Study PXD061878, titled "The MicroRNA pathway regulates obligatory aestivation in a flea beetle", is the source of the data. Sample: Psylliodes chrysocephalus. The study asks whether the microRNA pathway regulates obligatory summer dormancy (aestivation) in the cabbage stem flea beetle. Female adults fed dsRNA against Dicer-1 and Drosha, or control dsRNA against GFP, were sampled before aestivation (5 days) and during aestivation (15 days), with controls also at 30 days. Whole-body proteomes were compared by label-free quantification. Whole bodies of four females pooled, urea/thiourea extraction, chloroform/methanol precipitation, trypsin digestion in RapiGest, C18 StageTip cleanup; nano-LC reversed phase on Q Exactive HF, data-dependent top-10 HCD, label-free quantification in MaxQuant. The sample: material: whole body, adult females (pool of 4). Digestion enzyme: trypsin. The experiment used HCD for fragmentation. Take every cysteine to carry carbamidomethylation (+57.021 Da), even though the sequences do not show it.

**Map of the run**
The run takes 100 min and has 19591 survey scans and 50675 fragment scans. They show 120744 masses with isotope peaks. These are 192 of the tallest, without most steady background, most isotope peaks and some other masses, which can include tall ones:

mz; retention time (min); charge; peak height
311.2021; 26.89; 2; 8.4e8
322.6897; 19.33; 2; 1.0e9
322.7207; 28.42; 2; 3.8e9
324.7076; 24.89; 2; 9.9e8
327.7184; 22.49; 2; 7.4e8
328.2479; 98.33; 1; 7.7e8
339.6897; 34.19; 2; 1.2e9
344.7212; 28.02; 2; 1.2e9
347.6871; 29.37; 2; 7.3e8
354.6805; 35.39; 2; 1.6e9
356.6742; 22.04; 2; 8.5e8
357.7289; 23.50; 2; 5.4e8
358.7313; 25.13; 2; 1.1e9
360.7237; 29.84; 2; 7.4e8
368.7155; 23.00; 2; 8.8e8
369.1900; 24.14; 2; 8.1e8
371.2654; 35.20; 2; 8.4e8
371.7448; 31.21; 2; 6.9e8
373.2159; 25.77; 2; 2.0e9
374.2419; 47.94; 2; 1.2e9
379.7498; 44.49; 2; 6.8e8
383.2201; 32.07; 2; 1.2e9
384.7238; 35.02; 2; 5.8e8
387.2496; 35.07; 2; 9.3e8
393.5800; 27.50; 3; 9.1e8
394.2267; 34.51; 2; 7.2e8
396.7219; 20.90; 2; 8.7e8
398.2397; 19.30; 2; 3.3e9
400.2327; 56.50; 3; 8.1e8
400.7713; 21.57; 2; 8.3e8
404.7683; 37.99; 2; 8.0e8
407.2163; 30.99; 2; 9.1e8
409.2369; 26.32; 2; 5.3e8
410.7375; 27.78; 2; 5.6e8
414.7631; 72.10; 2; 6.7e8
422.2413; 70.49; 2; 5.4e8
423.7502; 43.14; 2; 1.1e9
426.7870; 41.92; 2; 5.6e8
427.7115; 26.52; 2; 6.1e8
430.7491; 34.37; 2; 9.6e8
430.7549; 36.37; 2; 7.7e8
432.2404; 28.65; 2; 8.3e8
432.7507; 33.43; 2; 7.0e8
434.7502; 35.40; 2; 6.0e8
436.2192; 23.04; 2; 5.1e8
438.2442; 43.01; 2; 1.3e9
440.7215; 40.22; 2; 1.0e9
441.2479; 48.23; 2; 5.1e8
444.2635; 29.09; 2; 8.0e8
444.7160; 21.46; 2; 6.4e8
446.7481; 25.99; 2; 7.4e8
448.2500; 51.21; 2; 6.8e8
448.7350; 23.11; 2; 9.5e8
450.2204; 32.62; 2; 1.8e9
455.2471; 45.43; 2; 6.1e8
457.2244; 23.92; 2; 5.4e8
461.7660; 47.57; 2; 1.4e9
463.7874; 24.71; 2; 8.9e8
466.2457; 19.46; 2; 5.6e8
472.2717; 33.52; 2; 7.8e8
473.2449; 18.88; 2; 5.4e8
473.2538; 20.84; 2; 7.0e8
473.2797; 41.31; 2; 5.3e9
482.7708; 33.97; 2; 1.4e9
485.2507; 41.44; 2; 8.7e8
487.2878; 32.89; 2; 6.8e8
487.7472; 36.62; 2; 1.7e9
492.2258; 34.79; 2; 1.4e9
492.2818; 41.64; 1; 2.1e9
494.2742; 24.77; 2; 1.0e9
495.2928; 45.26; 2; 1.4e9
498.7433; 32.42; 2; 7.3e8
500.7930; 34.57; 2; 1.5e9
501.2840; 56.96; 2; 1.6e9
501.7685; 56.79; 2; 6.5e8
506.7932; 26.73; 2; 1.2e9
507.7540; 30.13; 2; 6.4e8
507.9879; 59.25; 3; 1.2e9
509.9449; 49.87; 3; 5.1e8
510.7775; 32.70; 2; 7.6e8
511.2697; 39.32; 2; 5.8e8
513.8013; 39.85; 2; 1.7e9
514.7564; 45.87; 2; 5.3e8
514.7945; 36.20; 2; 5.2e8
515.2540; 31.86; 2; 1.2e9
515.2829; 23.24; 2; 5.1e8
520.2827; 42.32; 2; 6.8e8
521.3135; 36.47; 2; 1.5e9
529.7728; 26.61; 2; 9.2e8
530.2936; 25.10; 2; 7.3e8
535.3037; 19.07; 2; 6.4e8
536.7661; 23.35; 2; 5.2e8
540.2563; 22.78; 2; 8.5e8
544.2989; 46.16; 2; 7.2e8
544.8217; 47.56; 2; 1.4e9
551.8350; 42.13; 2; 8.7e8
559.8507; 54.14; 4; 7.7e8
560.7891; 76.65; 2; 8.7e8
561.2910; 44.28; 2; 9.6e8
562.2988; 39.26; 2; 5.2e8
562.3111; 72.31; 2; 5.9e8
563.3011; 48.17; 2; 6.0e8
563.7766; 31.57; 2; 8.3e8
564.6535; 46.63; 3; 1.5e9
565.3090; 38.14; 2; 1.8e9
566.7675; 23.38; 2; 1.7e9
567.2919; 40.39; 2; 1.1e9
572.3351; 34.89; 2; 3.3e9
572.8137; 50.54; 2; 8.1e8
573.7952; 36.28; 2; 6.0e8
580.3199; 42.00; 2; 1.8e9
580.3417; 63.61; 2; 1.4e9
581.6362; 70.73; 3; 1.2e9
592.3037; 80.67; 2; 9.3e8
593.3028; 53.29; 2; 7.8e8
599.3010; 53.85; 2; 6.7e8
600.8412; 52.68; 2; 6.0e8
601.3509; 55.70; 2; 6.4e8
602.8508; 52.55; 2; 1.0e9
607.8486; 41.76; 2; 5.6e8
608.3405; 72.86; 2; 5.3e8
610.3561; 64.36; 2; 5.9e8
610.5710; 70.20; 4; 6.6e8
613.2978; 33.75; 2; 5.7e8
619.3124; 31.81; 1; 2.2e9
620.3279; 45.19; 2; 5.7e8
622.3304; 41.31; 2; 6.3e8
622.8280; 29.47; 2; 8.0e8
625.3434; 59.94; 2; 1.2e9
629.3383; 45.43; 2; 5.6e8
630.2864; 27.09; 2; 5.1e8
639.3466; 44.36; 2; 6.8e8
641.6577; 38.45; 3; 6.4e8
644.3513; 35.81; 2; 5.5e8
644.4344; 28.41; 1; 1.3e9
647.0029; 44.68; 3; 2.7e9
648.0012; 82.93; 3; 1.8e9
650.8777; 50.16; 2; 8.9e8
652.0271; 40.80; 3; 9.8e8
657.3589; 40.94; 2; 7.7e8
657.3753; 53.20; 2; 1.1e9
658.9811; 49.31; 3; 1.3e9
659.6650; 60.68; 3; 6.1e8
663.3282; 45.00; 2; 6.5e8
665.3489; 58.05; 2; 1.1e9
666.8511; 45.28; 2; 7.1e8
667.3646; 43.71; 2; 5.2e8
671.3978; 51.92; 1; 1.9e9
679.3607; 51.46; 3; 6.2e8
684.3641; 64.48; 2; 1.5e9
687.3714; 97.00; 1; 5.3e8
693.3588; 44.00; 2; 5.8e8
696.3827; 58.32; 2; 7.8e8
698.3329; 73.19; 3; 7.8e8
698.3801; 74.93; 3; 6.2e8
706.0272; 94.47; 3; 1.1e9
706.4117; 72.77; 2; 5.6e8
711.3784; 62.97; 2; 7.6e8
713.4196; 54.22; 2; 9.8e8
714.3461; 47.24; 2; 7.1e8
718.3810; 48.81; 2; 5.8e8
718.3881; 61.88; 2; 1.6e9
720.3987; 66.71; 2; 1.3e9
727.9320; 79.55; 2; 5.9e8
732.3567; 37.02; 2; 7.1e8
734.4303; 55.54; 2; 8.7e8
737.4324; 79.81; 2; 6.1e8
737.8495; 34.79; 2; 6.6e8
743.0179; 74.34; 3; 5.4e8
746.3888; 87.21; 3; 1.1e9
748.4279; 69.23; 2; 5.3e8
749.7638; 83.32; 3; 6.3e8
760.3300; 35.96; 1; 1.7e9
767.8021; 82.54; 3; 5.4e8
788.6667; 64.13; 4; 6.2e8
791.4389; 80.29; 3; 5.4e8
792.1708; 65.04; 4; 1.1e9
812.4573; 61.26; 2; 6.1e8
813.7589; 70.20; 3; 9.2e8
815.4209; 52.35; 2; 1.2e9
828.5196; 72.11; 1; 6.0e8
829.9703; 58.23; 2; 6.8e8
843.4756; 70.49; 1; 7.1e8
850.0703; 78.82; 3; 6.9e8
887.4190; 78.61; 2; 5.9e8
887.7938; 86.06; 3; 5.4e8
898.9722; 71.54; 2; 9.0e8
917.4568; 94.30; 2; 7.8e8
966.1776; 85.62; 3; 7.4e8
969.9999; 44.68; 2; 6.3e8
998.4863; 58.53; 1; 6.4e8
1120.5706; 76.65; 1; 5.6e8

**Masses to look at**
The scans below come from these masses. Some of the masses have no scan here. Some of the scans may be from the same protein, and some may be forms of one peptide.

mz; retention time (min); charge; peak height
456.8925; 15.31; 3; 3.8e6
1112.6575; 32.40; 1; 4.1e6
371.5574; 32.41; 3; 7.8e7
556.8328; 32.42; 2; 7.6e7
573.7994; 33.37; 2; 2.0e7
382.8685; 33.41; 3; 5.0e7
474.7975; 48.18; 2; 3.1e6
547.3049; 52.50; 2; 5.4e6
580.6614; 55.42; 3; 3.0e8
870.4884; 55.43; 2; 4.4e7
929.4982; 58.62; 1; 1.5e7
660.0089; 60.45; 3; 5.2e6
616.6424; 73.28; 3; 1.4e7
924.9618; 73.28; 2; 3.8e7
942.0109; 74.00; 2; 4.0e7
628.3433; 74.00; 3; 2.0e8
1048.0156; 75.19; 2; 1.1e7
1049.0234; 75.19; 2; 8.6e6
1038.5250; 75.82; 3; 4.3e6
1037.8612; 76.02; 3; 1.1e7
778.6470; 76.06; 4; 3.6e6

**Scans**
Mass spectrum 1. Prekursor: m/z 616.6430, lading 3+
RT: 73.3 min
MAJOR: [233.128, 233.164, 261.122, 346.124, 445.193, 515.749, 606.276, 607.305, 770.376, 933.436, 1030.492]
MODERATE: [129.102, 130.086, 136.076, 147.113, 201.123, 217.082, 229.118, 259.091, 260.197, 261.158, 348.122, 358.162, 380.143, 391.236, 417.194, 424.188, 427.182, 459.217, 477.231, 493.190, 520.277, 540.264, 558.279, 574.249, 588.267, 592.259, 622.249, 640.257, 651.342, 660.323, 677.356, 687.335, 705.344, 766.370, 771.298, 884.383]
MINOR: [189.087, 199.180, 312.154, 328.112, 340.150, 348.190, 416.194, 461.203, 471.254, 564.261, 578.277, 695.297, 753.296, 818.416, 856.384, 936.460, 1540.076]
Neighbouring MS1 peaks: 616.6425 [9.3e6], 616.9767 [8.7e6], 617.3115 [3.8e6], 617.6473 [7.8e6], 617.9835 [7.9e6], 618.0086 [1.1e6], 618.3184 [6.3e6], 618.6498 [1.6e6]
Ranking:
- FISEEVIPYYSEMLK 0.99
Protein: Vitellogenin (PSYICH_LOCUS4159, A0A9P0GA57)
Fragment ions: 129.102 y(1)-H2O, 130.086 y(1)-NH3, 136.076 imm Y, 147.113 y(1), 189.087 int. SE-CO, 201.123 int. IS, 217.082 int. SE, 229.118 int. EV, 233.128 int. PY-CO, 233.164 a(2), 259.091 int. EE, 260.197 y(2), 261.122 int. PY, 261.158 b(2), 328.112 int. SEE-H2O, 340.150 int. EEV-H2O, 346.124 int. SEE, 348.122 int. SEM, 348.190 b(3), 358.162 int. EEV, 380.143 int. YSE, 391.236 y(3), 424.188 int. PYY, 445.193 int. SEEV, 459.217 b(4)-H2O, 461.203 int. SEML, 477.231 b(4), 515.749 y(8)++, 520.277 y(4), 578.277 a(5), 588.267 b(5)-H2O, 606.276 b(5), 607.305 y(5), 640.257 int. PYYSE, 687.335 b(6)-H2O, 705.344 b(6), 770.376 y(6), 771.298 int. PYYSEM, 818.416 b(7), 933.436 y(7), 1030.492 y(8)

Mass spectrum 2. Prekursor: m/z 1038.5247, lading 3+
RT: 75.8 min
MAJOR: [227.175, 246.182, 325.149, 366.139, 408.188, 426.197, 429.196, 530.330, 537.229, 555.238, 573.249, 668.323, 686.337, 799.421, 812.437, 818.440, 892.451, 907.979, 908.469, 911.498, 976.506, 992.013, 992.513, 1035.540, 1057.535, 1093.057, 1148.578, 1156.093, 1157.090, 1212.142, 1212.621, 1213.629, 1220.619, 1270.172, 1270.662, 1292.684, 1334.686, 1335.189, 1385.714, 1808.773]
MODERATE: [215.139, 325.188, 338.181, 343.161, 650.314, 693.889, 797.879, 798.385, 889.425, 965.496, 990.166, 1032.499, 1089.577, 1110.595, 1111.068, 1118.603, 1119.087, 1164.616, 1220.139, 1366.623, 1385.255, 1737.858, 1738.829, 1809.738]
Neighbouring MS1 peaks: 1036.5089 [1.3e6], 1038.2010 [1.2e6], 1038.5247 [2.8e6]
Ranking:
- SGPTTEILQAMAQYTNIEKNEYVNAVVK selected as M+2 0.90
Protein: Vitellogenin (PSYICH_LOCUS4159, A0A9P0GA57)
Fragment ions: 246.182 y(2), 325.149 b(4)-H2O, 343.161 b(4), 426.197 b(5)-H2O, 429.196 int. PTTE, 530.330 y(5), 555.238 b(6)-H2O, 573.249 b(6), 668.323 b(7)-H2O, 686.337 b(7), 799.421 b(8), 992.013 y(17)++, 992.513 y(17)++ M+1, 1035.540 y(9), 1057.535 y(18)++, 1093.057 y(19)++, 1148.578 y(20)-NH3++, 1157.090 y(20)++, 1213.629 y(21)++, 1270.172 y(22)++, 1270.662 y(22)++ M+1, 1292.684 y(11), 1334.686 y(23)++, 1335.189 y(23)++ M+1

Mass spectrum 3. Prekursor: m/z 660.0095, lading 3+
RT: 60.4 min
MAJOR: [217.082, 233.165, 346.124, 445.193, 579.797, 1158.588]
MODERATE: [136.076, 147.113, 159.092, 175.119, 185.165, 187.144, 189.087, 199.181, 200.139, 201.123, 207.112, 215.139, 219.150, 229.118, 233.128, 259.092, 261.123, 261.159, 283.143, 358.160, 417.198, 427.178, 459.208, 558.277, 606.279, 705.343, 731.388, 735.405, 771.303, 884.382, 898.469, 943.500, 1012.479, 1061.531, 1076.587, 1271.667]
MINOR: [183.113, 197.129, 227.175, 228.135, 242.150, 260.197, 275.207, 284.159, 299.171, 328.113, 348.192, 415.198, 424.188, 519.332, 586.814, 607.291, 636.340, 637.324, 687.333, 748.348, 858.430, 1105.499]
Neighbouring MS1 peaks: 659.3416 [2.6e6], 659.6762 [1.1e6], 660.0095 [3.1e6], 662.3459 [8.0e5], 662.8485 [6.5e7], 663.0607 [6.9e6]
Ranking:
- FISEEVIPYYSEMLKK selected as M+2 0.99
Protein: Vitellogenin (PSYICH_LOCUS4159, A0A9P0GA57)
Fragment ions: 136.076 imm Y, 147.113 y(1), 183.113 int. IS-H2O, 189.087 int. SE-CO, 201.123 int. IS, 217.082 int. SE, 229.118 int. EV, 233.128 int. PY-CO, 233.165 a(2), 259.092 int. EE, 261.123 int. PY, 261.159 b(2), 275.207 y(2), 328.113 int. SEE-H2O, 346.124 int. SEE, 348.192 b(3), 358.160 int. EEV, 424.188 int. PYY, 445.193 int. SEEV, 459.208 int. ISEE, 519.332 y(4), 579.797 y(9)++, 606.279 b(5), 636.340 y(10)++, 687.333 b(6)-H2O, 705.343 b(6), 735.405 y(6), 771.303 int. PYYSEM, 858.430 y(14)++, 898.469 y(7), 1061.531 y(8), 1158.588 y(9), 1271.667 y(10)

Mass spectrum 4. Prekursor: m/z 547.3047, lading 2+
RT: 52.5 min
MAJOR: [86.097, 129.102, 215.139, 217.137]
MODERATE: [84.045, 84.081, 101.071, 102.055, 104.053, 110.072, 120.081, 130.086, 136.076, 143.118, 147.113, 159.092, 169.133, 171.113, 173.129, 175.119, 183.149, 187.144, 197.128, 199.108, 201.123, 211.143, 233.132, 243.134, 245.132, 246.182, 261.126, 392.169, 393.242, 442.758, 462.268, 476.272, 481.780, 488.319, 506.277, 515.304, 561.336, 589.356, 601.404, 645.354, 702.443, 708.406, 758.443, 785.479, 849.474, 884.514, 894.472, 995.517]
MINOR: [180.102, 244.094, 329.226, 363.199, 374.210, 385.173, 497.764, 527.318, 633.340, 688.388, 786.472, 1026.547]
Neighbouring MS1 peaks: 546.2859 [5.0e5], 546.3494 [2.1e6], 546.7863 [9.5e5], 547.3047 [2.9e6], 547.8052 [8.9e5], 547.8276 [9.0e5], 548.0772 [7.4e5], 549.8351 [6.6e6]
Ranking:
- MLM[+15.9949]ILSLEK 0.99
Protein: Vitellogenin (PSYICH_LOCUS4159, A0A9P0GA57)
Fragment ions: 84.045 imm E-H2O, 84.081 imm K-NH3, 86.097 imm L/I, 102.055 imm E, 104.053 imm M, 129.102 y(1)-H2O, 130.086 y(1)-NH3, 147.113 y(1), 217.137 a(2), 245.132 b(2), 374.210 int. LM[+15.9949]I, 392.169 b(3), 476.272 y(4), 481.780 y(8)++, 515.304 parent-CH4SO++, 589.356 y(5), 702.443 y(6), 785.479 y(7)-CH4SO, 849.474 y(7)

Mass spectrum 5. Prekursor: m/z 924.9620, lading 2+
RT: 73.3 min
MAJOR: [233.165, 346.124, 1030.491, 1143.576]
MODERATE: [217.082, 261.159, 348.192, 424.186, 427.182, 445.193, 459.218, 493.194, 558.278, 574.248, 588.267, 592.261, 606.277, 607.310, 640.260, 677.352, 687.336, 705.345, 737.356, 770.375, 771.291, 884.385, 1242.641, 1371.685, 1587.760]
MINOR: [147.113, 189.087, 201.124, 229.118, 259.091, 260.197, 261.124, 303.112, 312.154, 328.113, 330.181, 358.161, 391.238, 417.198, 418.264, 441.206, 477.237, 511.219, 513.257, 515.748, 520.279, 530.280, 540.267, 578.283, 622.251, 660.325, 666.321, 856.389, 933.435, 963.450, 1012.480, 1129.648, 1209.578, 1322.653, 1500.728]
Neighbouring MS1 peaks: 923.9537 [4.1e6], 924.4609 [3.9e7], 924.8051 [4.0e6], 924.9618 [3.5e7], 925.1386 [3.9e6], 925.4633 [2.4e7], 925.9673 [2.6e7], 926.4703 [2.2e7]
Ranking:
- FISEEVIPYYSEMLK selected as M+1 0.99
Protein: Vitellogenin (PSYICH_LOCUS4159, A0A9P0GA57)
Fragment ions: 147.113 y(1), 189.087 int. SE-CO, 201.124 int. IS, 217.082 int. SE, 229.118 int. EV, 233.165 a(2), 259.091 int. EE, 260.197 y(2), 261.124 int. PY, 261.159 b(2), 328.113 int. SEE-H2O, 330.181 b(3)-H2O, 346.124 int. SEE, 348.192 b(3), 358.161 int. EEV, 391.238 y(3), 424.186 int. PYY, 445.193 int. SEEV, 477.237 b(4), 511.219 int. PYYS, 515.748 y(8)++, 520.279 y(4), 578.283 a(5), 588.267 b(5)-H2O, 606.277 b(5), 607.310 y(5), 640.260 int. PYYSE, 677.352 a(6), 687.336 b(6)-H2O, 705.345 b(6), 770.375 y(6), 933.435 y(7), 1012.480 y(8)-H2O, 1030.491 y(8), 1143.576 y(9), 1242.641 y(10), 1371.685 y(11), 1500.728 y(12), 1587.760 y(13)

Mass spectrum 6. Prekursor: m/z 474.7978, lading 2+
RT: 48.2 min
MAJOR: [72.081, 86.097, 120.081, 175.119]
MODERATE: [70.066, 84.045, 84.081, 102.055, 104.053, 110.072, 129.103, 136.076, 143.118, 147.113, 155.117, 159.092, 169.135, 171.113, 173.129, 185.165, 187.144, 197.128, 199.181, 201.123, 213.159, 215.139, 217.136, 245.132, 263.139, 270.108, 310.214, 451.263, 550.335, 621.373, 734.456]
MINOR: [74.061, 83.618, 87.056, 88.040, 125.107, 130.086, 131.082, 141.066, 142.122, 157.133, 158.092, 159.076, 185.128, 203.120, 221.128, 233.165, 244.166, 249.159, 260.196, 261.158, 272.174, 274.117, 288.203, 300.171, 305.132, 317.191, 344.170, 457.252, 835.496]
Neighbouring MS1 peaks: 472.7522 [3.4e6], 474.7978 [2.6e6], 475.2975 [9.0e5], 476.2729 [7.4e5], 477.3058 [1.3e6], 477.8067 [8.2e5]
Ranking:
- LTLAVLYR 0.99
Protein: Vitellogenin (PSYICH_LOCUS4159, A0A9P0GA57)
Fragment ions: 72.081 imm V, 74.061 imm T, 86.097 imm L/I, 136.076 imm Y, 143.118 int. AV-CO, 157.133 int. LA-CO, 158.092 y(1)-NH3, 171.113 int. AV, 175.119 y(1), 185.128 int. LA, 185.165 int. VL-CO, 187.144 a(2), 197.128 b(2)-H2O, 213.159 int. VL, 215.139 b(2), 310.214 b(3)-H2O, 451.263 y(3), 550.335 y(4), 621.373 y(5), 734.456 y(6), 835.496 y(7)

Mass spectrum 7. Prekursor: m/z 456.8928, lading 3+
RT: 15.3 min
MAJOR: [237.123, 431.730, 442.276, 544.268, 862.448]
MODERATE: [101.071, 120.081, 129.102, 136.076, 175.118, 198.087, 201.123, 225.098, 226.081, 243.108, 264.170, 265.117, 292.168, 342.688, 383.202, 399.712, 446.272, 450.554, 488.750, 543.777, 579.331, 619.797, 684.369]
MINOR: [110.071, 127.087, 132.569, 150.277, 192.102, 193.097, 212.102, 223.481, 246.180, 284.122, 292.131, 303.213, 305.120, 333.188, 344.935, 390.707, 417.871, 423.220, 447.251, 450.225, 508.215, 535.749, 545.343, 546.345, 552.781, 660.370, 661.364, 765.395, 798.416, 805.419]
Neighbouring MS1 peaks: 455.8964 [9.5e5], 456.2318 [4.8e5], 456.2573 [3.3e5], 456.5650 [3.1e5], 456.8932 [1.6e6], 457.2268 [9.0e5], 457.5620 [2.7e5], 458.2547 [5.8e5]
Ranking:
- TYQNPGEHPAVR 0.99
Protein: Vitellogenin (PSYICH_LOCUS4159, A0A9P0GA57)
Fragment ions: 101.071 imm Q, 110.071 imm H, 136.076 imm Y, 175.118 y(1), 212.102 int. NP, 237.123 a(2), 243.108 int. QN, 265.117 b(2), 284.122 int. PGE, 383.202 y(7)++, 423.220 y(8)-NH3++, 431.730 y(8)++, 442.276 y(4), 488.750 y(9)++, 543.777 y(10)-H2O++, 544.268 y(10)-NH3++, 552.781 y(10)++, 579.331 y(5), 765.395 y(7), 862.448 y(8)

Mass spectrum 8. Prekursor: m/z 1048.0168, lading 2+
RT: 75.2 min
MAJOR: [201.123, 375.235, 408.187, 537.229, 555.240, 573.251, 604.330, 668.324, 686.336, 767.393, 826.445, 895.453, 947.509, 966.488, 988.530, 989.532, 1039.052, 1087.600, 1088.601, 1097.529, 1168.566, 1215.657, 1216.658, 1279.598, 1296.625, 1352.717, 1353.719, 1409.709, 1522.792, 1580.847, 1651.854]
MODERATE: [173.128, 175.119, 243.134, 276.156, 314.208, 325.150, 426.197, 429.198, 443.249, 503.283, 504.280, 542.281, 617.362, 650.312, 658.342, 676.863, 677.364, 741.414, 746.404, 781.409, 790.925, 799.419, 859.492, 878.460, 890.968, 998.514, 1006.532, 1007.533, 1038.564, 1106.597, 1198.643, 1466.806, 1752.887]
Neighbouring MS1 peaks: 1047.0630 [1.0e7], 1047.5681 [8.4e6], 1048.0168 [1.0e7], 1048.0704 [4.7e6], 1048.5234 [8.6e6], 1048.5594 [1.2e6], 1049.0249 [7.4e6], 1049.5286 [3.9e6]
Ranking:
- SGPTTEILQAMAQYTNIEK 0.90
Protein: Vitellogenin (PSYICH_LOCUS4159, A0A9P0GA57)
Fragment ions: 243.134 int. EI, 276.156 y(2), 325.150 b(4)-H2O, 426.197 b(5)-H2O, 429.198 int. PTTE, 503.283 y(4), 542.281 int. PTTEI, 555.240 b(6)-H2O, 573.251 b(6), 604.330 y(5), 658.342 a(7), 668.324 b(7)-H2O, 686.336 b(7), 767.393 y(6), 781.409 b(8)-H2O, 799.419 b(8), 895.453 y(7), 966.488 y(8), 998.514 b(10), 1097.529 y(9), 1168.566 y(10), 1279.598 y(11)-NH3, 1296.625 y(11), 1409.709 y(12), 1522.792 y(13), 1752.887 y(15)
Probable co-eluting peptide: SILEANLHQVEIELESIR (2+, m/z 1047.07): 175.119 y(1), 201.123 b(2), 314.208 b(3), 375.235 y(3), 443.249 b(4), 504.280 y(4), 617.362 y(5), 741.414 b(7), 746.404 y(6), 859.492 y(7), 988.530 y(8), 1006.532 b(9), 1087.600 y(9), 1215.657 y(10), 1352.717 y(11)

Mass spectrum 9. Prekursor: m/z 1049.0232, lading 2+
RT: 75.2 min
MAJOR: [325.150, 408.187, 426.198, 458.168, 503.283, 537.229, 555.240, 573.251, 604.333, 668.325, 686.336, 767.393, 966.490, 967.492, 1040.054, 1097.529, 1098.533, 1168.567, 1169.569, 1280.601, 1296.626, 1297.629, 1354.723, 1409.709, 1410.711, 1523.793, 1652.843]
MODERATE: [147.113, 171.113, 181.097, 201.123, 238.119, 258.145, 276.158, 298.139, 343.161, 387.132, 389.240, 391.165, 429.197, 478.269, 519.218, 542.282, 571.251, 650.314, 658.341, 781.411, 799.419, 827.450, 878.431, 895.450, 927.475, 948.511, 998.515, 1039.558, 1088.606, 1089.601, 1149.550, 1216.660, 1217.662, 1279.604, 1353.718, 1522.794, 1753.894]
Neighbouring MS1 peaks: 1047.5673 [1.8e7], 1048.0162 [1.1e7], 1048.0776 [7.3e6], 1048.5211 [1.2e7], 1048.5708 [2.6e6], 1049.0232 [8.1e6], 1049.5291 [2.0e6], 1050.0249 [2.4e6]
Ranking:
- SGPTTEILQAMAQYTNIEK selected as M+2 0.99
Protein: Vitellogenin (PSYICH_LOCUS4159, A0A9P0GA57)
Fragment ions: 147.113 y(1), 258.145 y(2)-H2O, 276.158 y(2), 325.150 b(4)-H2O, 343.161 b(4), 389.240 y(3), 426.198 b(5)-H2O, 429.197 int. PTTE, 503.283 y(4), 542.282 int. PTTEI, 555.240 b(6)-H2O, 573.251 b(6), 604.333 y(5), 658.341 a(7), 668.325 b(7)-H2O, 686.336 b(7), 767.393 y(6), 781.411 b(8)-H2O, 799.419 b(8), 878.431 y(7)-NH3, 895.450 y(7), 927.475 b(9), 966.490 y(8), 967.492 y(8) M+1, 998.515 b(10), 1097.529 y(9), 1098.533 y(9) M+1, 1168.567 y(10), 1169.569 y(10) M+1, 1279.604 y(11)-NH3, 1280.601 y(11)-NH3 M+1, 1296.626 y(11), 1297.629 y(11) M+1, 1409.709 y(12), 1410.711 y(12) M+1, 1522.794 y(13), 1523.793 y(13) M+1

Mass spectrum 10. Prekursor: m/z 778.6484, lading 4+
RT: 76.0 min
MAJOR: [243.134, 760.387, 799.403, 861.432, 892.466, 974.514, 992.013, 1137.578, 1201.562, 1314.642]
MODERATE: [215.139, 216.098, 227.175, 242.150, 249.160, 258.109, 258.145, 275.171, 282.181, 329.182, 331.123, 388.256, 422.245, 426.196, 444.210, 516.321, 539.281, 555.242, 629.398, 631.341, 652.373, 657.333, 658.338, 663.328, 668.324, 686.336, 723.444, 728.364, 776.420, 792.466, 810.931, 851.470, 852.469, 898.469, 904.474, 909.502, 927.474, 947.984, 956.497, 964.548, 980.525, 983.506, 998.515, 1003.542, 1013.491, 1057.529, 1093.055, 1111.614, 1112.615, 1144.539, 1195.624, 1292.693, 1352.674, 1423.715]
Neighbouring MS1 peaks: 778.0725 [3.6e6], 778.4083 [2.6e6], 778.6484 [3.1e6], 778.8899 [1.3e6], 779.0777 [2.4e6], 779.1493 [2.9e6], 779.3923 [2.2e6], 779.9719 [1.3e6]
Relative to scan 8, the neutral mass is about 1016.55 Da heavier. Shared peaks include that scan's b(7) and b(10). Shifted by that mass: that scan's y(2) to 1292.693 (y(11) here).
Ranking:
- SGPTTEILQAMAQYTNIEKNEYVNAVVK 0.90
Protein: Vitellogenin (PSYICH_LOCUS4159, A0A9P0GA57)
Fragment ions: 329.182 int. TNI, 426.196 b(5)-H2O, 444.210 b(5), 555.242 b(6)-H2O, 629.398 y(6), 658.338 a(7), 668.324 b(7)-H2O, 686.336 b(7), 792.466 y(7), 810.931 y(14)++, 892.466 y(15)++, 904.474 y(8)-NH3, 927.474 b(9), 947.984 y(16)-NH3++, 956.497 y(16)++, 983.506 y(17)-NH3++, 992.013 y(17)++, 998.515 b(10), 1057.529 y(18)++, 1093.055 y(19)++, 1292.693 y(11)

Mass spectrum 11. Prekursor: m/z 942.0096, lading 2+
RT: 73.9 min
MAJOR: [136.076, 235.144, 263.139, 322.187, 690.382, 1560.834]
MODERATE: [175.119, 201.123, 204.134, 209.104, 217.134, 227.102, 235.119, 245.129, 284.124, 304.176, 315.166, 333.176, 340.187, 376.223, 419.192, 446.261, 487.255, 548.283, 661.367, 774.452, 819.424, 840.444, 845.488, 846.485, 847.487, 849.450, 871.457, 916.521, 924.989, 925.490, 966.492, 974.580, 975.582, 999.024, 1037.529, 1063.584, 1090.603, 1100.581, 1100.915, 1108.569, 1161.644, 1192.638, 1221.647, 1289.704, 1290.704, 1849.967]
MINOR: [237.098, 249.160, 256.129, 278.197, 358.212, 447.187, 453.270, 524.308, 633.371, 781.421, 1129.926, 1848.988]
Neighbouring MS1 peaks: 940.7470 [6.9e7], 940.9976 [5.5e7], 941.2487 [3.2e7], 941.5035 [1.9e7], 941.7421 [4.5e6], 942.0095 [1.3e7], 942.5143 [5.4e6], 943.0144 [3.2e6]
Ranking:
- IAHPEILAAFEPFLEGK selected as M+1 0.99
Protein: Vitellogenin (PSYICH_LOCUS4159, A0A9P0GA57)
Fragment ions: 204.134 y(2), 209.104 int. AH, 217.134 int. PF-CO, 227.102 int. PE, 235.119 int. HP, 245.129 int. PF, 304.176 b(3)-H2O, 315.166 y(3)-H2O, 322.187 b(3), 333.176 y(3), 340.187 int. PEI, 358.212 int. PFL, 419.192 int. AAFE, 446.261 y(4), 453.270 int. PEIL, 487.255 int. EPFL, 524.308 int. PEILA, 548.283 b(5), 633.371 a(6), 661.367 b(6), 690.382 y(6), 774.452 b(7), 819.424 y(7), 840.444 y(15)-H2O++, 845.488 b(8), 846.485 b(8) M+1, 847.487 b(8) M+2, 849.450 y(15)++, 916.521 b(9), 966.492 y(8), 1037.529 y(9), 1063.584 b(10), 1108.569 y(10), 1192.638 b(11), 1221.647 y(11), 1560.834 y(14)

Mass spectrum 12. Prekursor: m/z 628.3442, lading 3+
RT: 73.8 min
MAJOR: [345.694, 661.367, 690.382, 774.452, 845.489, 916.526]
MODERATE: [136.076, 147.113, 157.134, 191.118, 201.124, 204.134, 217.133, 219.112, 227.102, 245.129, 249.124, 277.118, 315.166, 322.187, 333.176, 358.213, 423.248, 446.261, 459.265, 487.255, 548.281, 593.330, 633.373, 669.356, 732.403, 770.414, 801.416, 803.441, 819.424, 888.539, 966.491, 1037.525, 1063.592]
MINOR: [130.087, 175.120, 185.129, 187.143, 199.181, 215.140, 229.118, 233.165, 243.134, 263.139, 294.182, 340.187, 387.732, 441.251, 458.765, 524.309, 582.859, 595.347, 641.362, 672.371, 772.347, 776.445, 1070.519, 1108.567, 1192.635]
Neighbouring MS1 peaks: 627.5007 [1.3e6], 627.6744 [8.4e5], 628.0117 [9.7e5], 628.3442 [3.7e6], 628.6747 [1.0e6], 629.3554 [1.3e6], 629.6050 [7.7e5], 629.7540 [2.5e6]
Ranking:
- IAHPEILAAFEPFLEGK selected as M+1 0.99
Protein: Vitellogenin (PSYICH_LOCUS4159, A0A9P0GA57)
Fragment ions: 130.087 y(1)-NH3, 147.113 y(1), 157.134 a(2), 185.129 b(2), 191.118 int. AF-CO, 204.134 y(2), 215.140 int. EI-CO, 217.133 int. PF-CO, 219.112 int. AF, 227.102 int. PE, 243.134 int. EI, 245.129 int. PF, 249.124 int. FE-CO, 277.118 int. FE, 315.166 y(3)-H2O, 322.187 b(3), 333.176 y(3), 340.187 int. PEI, 345.694 y(6)++, 358.213 int. PFL, 387.732 b(7)++, 423.248 b(8)++, 446.261 y(4), 458.765 b(9)++, 459.265 b(9)++ M+1, 487.255 int. EPFL, 524.309 int. PEILA, 548.281 b(5), 593.330 y(5), 595.347 int. PEILAA, 633.373 a(6), 661.367 b(6), 672.371 y(6)-H2O, 690.382 y(6), 774.452 b(7), 801.416 y(7)-H2O, 819.424 y(7), 845.489 b(8), 916.526 b(9), 966.491 y(8), 1037.525 y(9), 1063.592 b(10), 1108.567 y(10), 1192.635 b(11)

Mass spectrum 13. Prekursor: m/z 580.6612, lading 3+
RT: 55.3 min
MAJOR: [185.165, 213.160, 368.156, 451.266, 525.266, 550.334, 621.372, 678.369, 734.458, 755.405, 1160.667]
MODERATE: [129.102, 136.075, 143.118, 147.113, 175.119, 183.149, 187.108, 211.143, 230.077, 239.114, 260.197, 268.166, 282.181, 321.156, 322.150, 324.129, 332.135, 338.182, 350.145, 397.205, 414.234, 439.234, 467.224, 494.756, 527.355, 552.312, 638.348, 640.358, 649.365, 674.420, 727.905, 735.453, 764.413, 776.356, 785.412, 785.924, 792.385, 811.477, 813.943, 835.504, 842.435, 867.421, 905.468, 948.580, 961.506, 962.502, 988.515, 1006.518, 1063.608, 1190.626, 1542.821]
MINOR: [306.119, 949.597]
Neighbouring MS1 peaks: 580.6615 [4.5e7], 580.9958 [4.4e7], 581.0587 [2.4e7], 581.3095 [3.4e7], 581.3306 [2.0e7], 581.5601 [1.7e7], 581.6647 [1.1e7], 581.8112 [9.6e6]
Relative to scan 6, the neutral mass is about 791.38 Da heavier. Recurring here: that scan's y(1), y(3), y(4), y(5), y(6) and y(7). Shifted by that mass: scan 6's b(2) to 1006.518 (b(9) here).
Ranking:
- LVETHPDLTLAVLYR 0.99
Protein: Vitellogenin (PSYICH_LOCUS4159, A0A9P0GA57)
Fragment ions: 136.075 imm Y, 175.119 y(1), 185.165 a(2), 213.160 b(2), 239.114 int. TH, 321.156 y(2)-NH3, 338.182 y(2), 350.145 int. HPD, 368.156 int. ETH, 451.266 y(3), 467.224 int. VETH, 494.756 b(9)-H2O++, 550.334 y(4), 621.372 y(5), 640.358 y(11)-H2O++, 649.365 y(11)++, 734.458 y(6), 755.405 y(13)-H2O++, 764.413 y(13)++, 792.385 b(7), 813.943 y(14)++, 835.504 y(7), 905.468 b(8), 948.580 y(8), 988.515 b(9)-H2O, 1006.518 b(9), 1063.608 y(9), 1160.667 y(10), 1190.626 b(11)

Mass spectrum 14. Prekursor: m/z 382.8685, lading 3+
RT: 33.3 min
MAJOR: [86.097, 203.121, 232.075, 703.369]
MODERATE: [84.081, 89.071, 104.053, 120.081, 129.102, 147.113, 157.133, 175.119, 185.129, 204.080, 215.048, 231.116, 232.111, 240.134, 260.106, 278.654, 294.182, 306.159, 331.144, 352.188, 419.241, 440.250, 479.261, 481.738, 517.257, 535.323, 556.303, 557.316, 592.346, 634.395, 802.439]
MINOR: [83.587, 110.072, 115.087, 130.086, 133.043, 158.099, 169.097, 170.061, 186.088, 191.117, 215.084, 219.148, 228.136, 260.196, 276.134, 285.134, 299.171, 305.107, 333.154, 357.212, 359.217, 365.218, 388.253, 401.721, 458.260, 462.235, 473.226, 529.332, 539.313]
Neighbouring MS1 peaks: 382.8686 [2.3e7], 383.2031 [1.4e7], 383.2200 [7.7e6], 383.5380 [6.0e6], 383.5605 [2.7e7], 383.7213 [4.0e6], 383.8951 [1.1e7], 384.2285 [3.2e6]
Ranking:
- IACVFHIMR 0.99
Protein: Vitellogenin (PSYICH_LOCUS4159, A0A9P0GA57)
Fragment ions: 86.097 imm L/I, 104.053 imm M, 110.072 imm H, 120.081 imm F, 133.043 imm C(cam), 157.133 a(2), 175.119 y(1), 185.129 b(2), 204.080 int. AC-CO, 232.075 int. AC, 232.111 int. CV-CO, 260.106 int. CV, 278.654 y(4)++, 285.134 int. FH, 306.159 y(2), 331.144 int. ACV, 352.188 y(5)++, 401.721 y(6)++, 419.241 y(3), 473.226 y(7)-NH3++, 481.738 y(7)++, 517.257 y(8)++, 556.303 y(4), 703.369 y(5), 802.439 y(6)
Probable co-eluting peptide: KLDTVINAFK (3+, m/z 383.56): 147.113 y(1), 294.182 y(2), 357.212 b(3), 365.218 y(3), 458.260 b(4), 479.261 y(4), 592.346 y(5)

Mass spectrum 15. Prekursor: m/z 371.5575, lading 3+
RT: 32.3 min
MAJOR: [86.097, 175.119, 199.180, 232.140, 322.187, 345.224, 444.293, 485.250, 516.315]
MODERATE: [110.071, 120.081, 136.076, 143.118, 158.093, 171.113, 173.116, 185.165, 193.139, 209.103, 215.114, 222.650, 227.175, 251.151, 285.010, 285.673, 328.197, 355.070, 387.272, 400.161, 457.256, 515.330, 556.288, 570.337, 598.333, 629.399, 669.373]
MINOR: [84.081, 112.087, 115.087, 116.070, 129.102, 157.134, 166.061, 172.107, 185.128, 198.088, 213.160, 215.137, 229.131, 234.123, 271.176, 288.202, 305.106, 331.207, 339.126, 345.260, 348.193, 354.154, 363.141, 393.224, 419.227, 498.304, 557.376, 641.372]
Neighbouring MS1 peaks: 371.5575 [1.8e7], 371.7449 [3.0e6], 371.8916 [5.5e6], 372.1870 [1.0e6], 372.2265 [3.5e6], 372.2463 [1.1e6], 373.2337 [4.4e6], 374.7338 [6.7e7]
Ranking:
- IHAYIAVLGR 0.99
Protein: Vitellogenin (PSYICH_LOCUS4159, A0A9P0GA57)
Fragment ions: 86.097 imm L/I, 110.071 imm H, 112.087 imm R-NH3, 136.076 imm Y, 143.118 int. AV-CO, 157.134 int. IA-CO, 158.093 y(1)-NH3, 171.113 int. AV, 173.116 y(3)++, 175.119 y(1), 185.128 int. IA, 185.165 int. VL-CO, 209.103 int. HA, 213.160 int. VL, 215.114 y(2)-NH3, 222.650 y(4)++, 232.140 y(2), 234.123 b(4)-H2O++, 251.151 b(2), 322.187 b(3), 328.197 y(3)-NH3, 345.224 y(3), 348.193 int. AYI, 419.227 int. AYIA, 444.293 y(4), 457.256 a(4), 485.250 b(4), 498.304 y(5)-NH3, 515.330 y(5), 570.337 a(5), 598.333 b(5), 669.373 b(6)

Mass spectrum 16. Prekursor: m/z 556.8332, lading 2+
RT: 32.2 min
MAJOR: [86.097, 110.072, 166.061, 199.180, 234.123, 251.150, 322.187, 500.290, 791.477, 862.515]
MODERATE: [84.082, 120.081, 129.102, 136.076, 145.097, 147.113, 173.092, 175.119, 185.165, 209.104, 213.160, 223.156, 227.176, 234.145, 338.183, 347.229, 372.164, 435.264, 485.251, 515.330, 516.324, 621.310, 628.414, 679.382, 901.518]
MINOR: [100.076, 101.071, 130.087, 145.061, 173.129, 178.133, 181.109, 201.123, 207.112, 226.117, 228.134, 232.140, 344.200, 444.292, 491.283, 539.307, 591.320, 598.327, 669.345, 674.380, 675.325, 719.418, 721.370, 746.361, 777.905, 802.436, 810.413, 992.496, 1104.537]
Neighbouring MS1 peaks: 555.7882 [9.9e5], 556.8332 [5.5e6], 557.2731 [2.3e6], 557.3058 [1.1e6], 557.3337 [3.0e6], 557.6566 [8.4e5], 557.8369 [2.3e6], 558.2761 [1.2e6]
Same neutral mass as scan 15, in a different charge state and at about the same time. Shared peaks include that scan's b(2), b(3), b(4), y(1), y(2), y(4) and y(5).
Ranking:
- IHAYIAVLGR 0.99
Protein: Vitellogenin (PSYICH_LOCUS4159, A0A9P0GA57)
Fragment ions: 86.097 imm L/I, 110.072 imm H, 136.076 imm Y, 175.119 y(1), 181.109 int. HA-CO, 185.165 int. VL-CO, 209.104 int. HA, 213.160 int. VL, 223.156 a(2), 232.140 y(2), 251.150 b(2), 322.187 b(3), 372.164 int. HAY, 444.292 y(4), 485.251 b(4), 500.290 y(9)++, 515.330 y(5), 628.414 y(6), 791.477 y(7), 862.515 y(8)

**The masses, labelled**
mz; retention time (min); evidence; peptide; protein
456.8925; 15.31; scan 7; TYQNPGEHPAVR; Vitellogenin (A0A9P0GA57)
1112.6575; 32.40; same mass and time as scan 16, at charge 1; IHAYIAVLGR; Vitellogenin (A0A9P0GA57)
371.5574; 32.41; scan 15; IHAYIAVLGR; Vitellogenin (A0A9P0GA57)
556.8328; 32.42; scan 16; IHAYIAVLGR; Vitellogenin (A0A9P0GA57)
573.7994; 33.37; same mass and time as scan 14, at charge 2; IACVFHIMR; Vitellogenin (A0A9P0GA57)
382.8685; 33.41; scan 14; IACVFHIMR; Vitellogenin (A0A9P0GA57)
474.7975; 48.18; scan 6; LTLAVLYR; Vitellogenin (A0A9P0GA57)
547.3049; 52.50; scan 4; MLM[+15.9949]ILSLEK; Vitellogenin (A0A9P0GA57)
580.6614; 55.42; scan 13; LVETHPDLTLAVLYR; Vitellogenin (A0A9P0GA57)
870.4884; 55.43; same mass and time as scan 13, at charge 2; LVETHPDLTLAVLYR; Vitellogenin (A0A9P0GA57)
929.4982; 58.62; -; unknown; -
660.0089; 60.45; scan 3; FISEEVIPYYSEMLKK selected as M+2; Vitellogenin (A0A9P0GA57)
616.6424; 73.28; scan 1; FISEEVIPYYSEMLK; Vitellogenin (A0A9P0GA57)
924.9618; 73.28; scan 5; FISEEVIPYYSEMLK selected as M+1; Vitellogenin (A0A9P0GA57)
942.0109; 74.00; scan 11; IAHPEILAAFEPFLEGK selected as M+1; Vitellogenin (A0A9P0GA57)
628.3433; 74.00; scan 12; IAHPEILAAFEPFLEGK selected as M+1; Vitellogenin (A0A9P0GA57)
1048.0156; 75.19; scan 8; SGPTTEILQAMAQYTNIEK; Vitellogenin (A0A9P0GA57)
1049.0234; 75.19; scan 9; SGPTTEILQAMAQYTNIEK selected as M+2; Vitellogenin (A0A9P0GA57)
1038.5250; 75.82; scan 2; SGPTTEILQAMAQYTNIEKNEYVNAVVK selected as M+2; Vitellogenin (A0A9P0GA57)
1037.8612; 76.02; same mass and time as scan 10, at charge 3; SGPTTEILQAMAQYTNIEKNEYVNAVVK; Vitellogenin (A0A9P0GA57)
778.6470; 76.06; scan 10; SGPTTEILQAMAQYTNIEKNEYVNAVVK; Vitellogenin (A0A9P0GA57)

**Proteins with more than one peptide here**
- Scans 1, 2, 3, 4, 5, 6, 7, 8, 9, 10, 11, 12, 13, 14, 15 and 16: 11 peptides of Vitellogenin (PSYICH_LOCUS4159, A0A9P0GA57). These scans cover residues 597-612, 622-648 and 657-729 of its 1802 residues.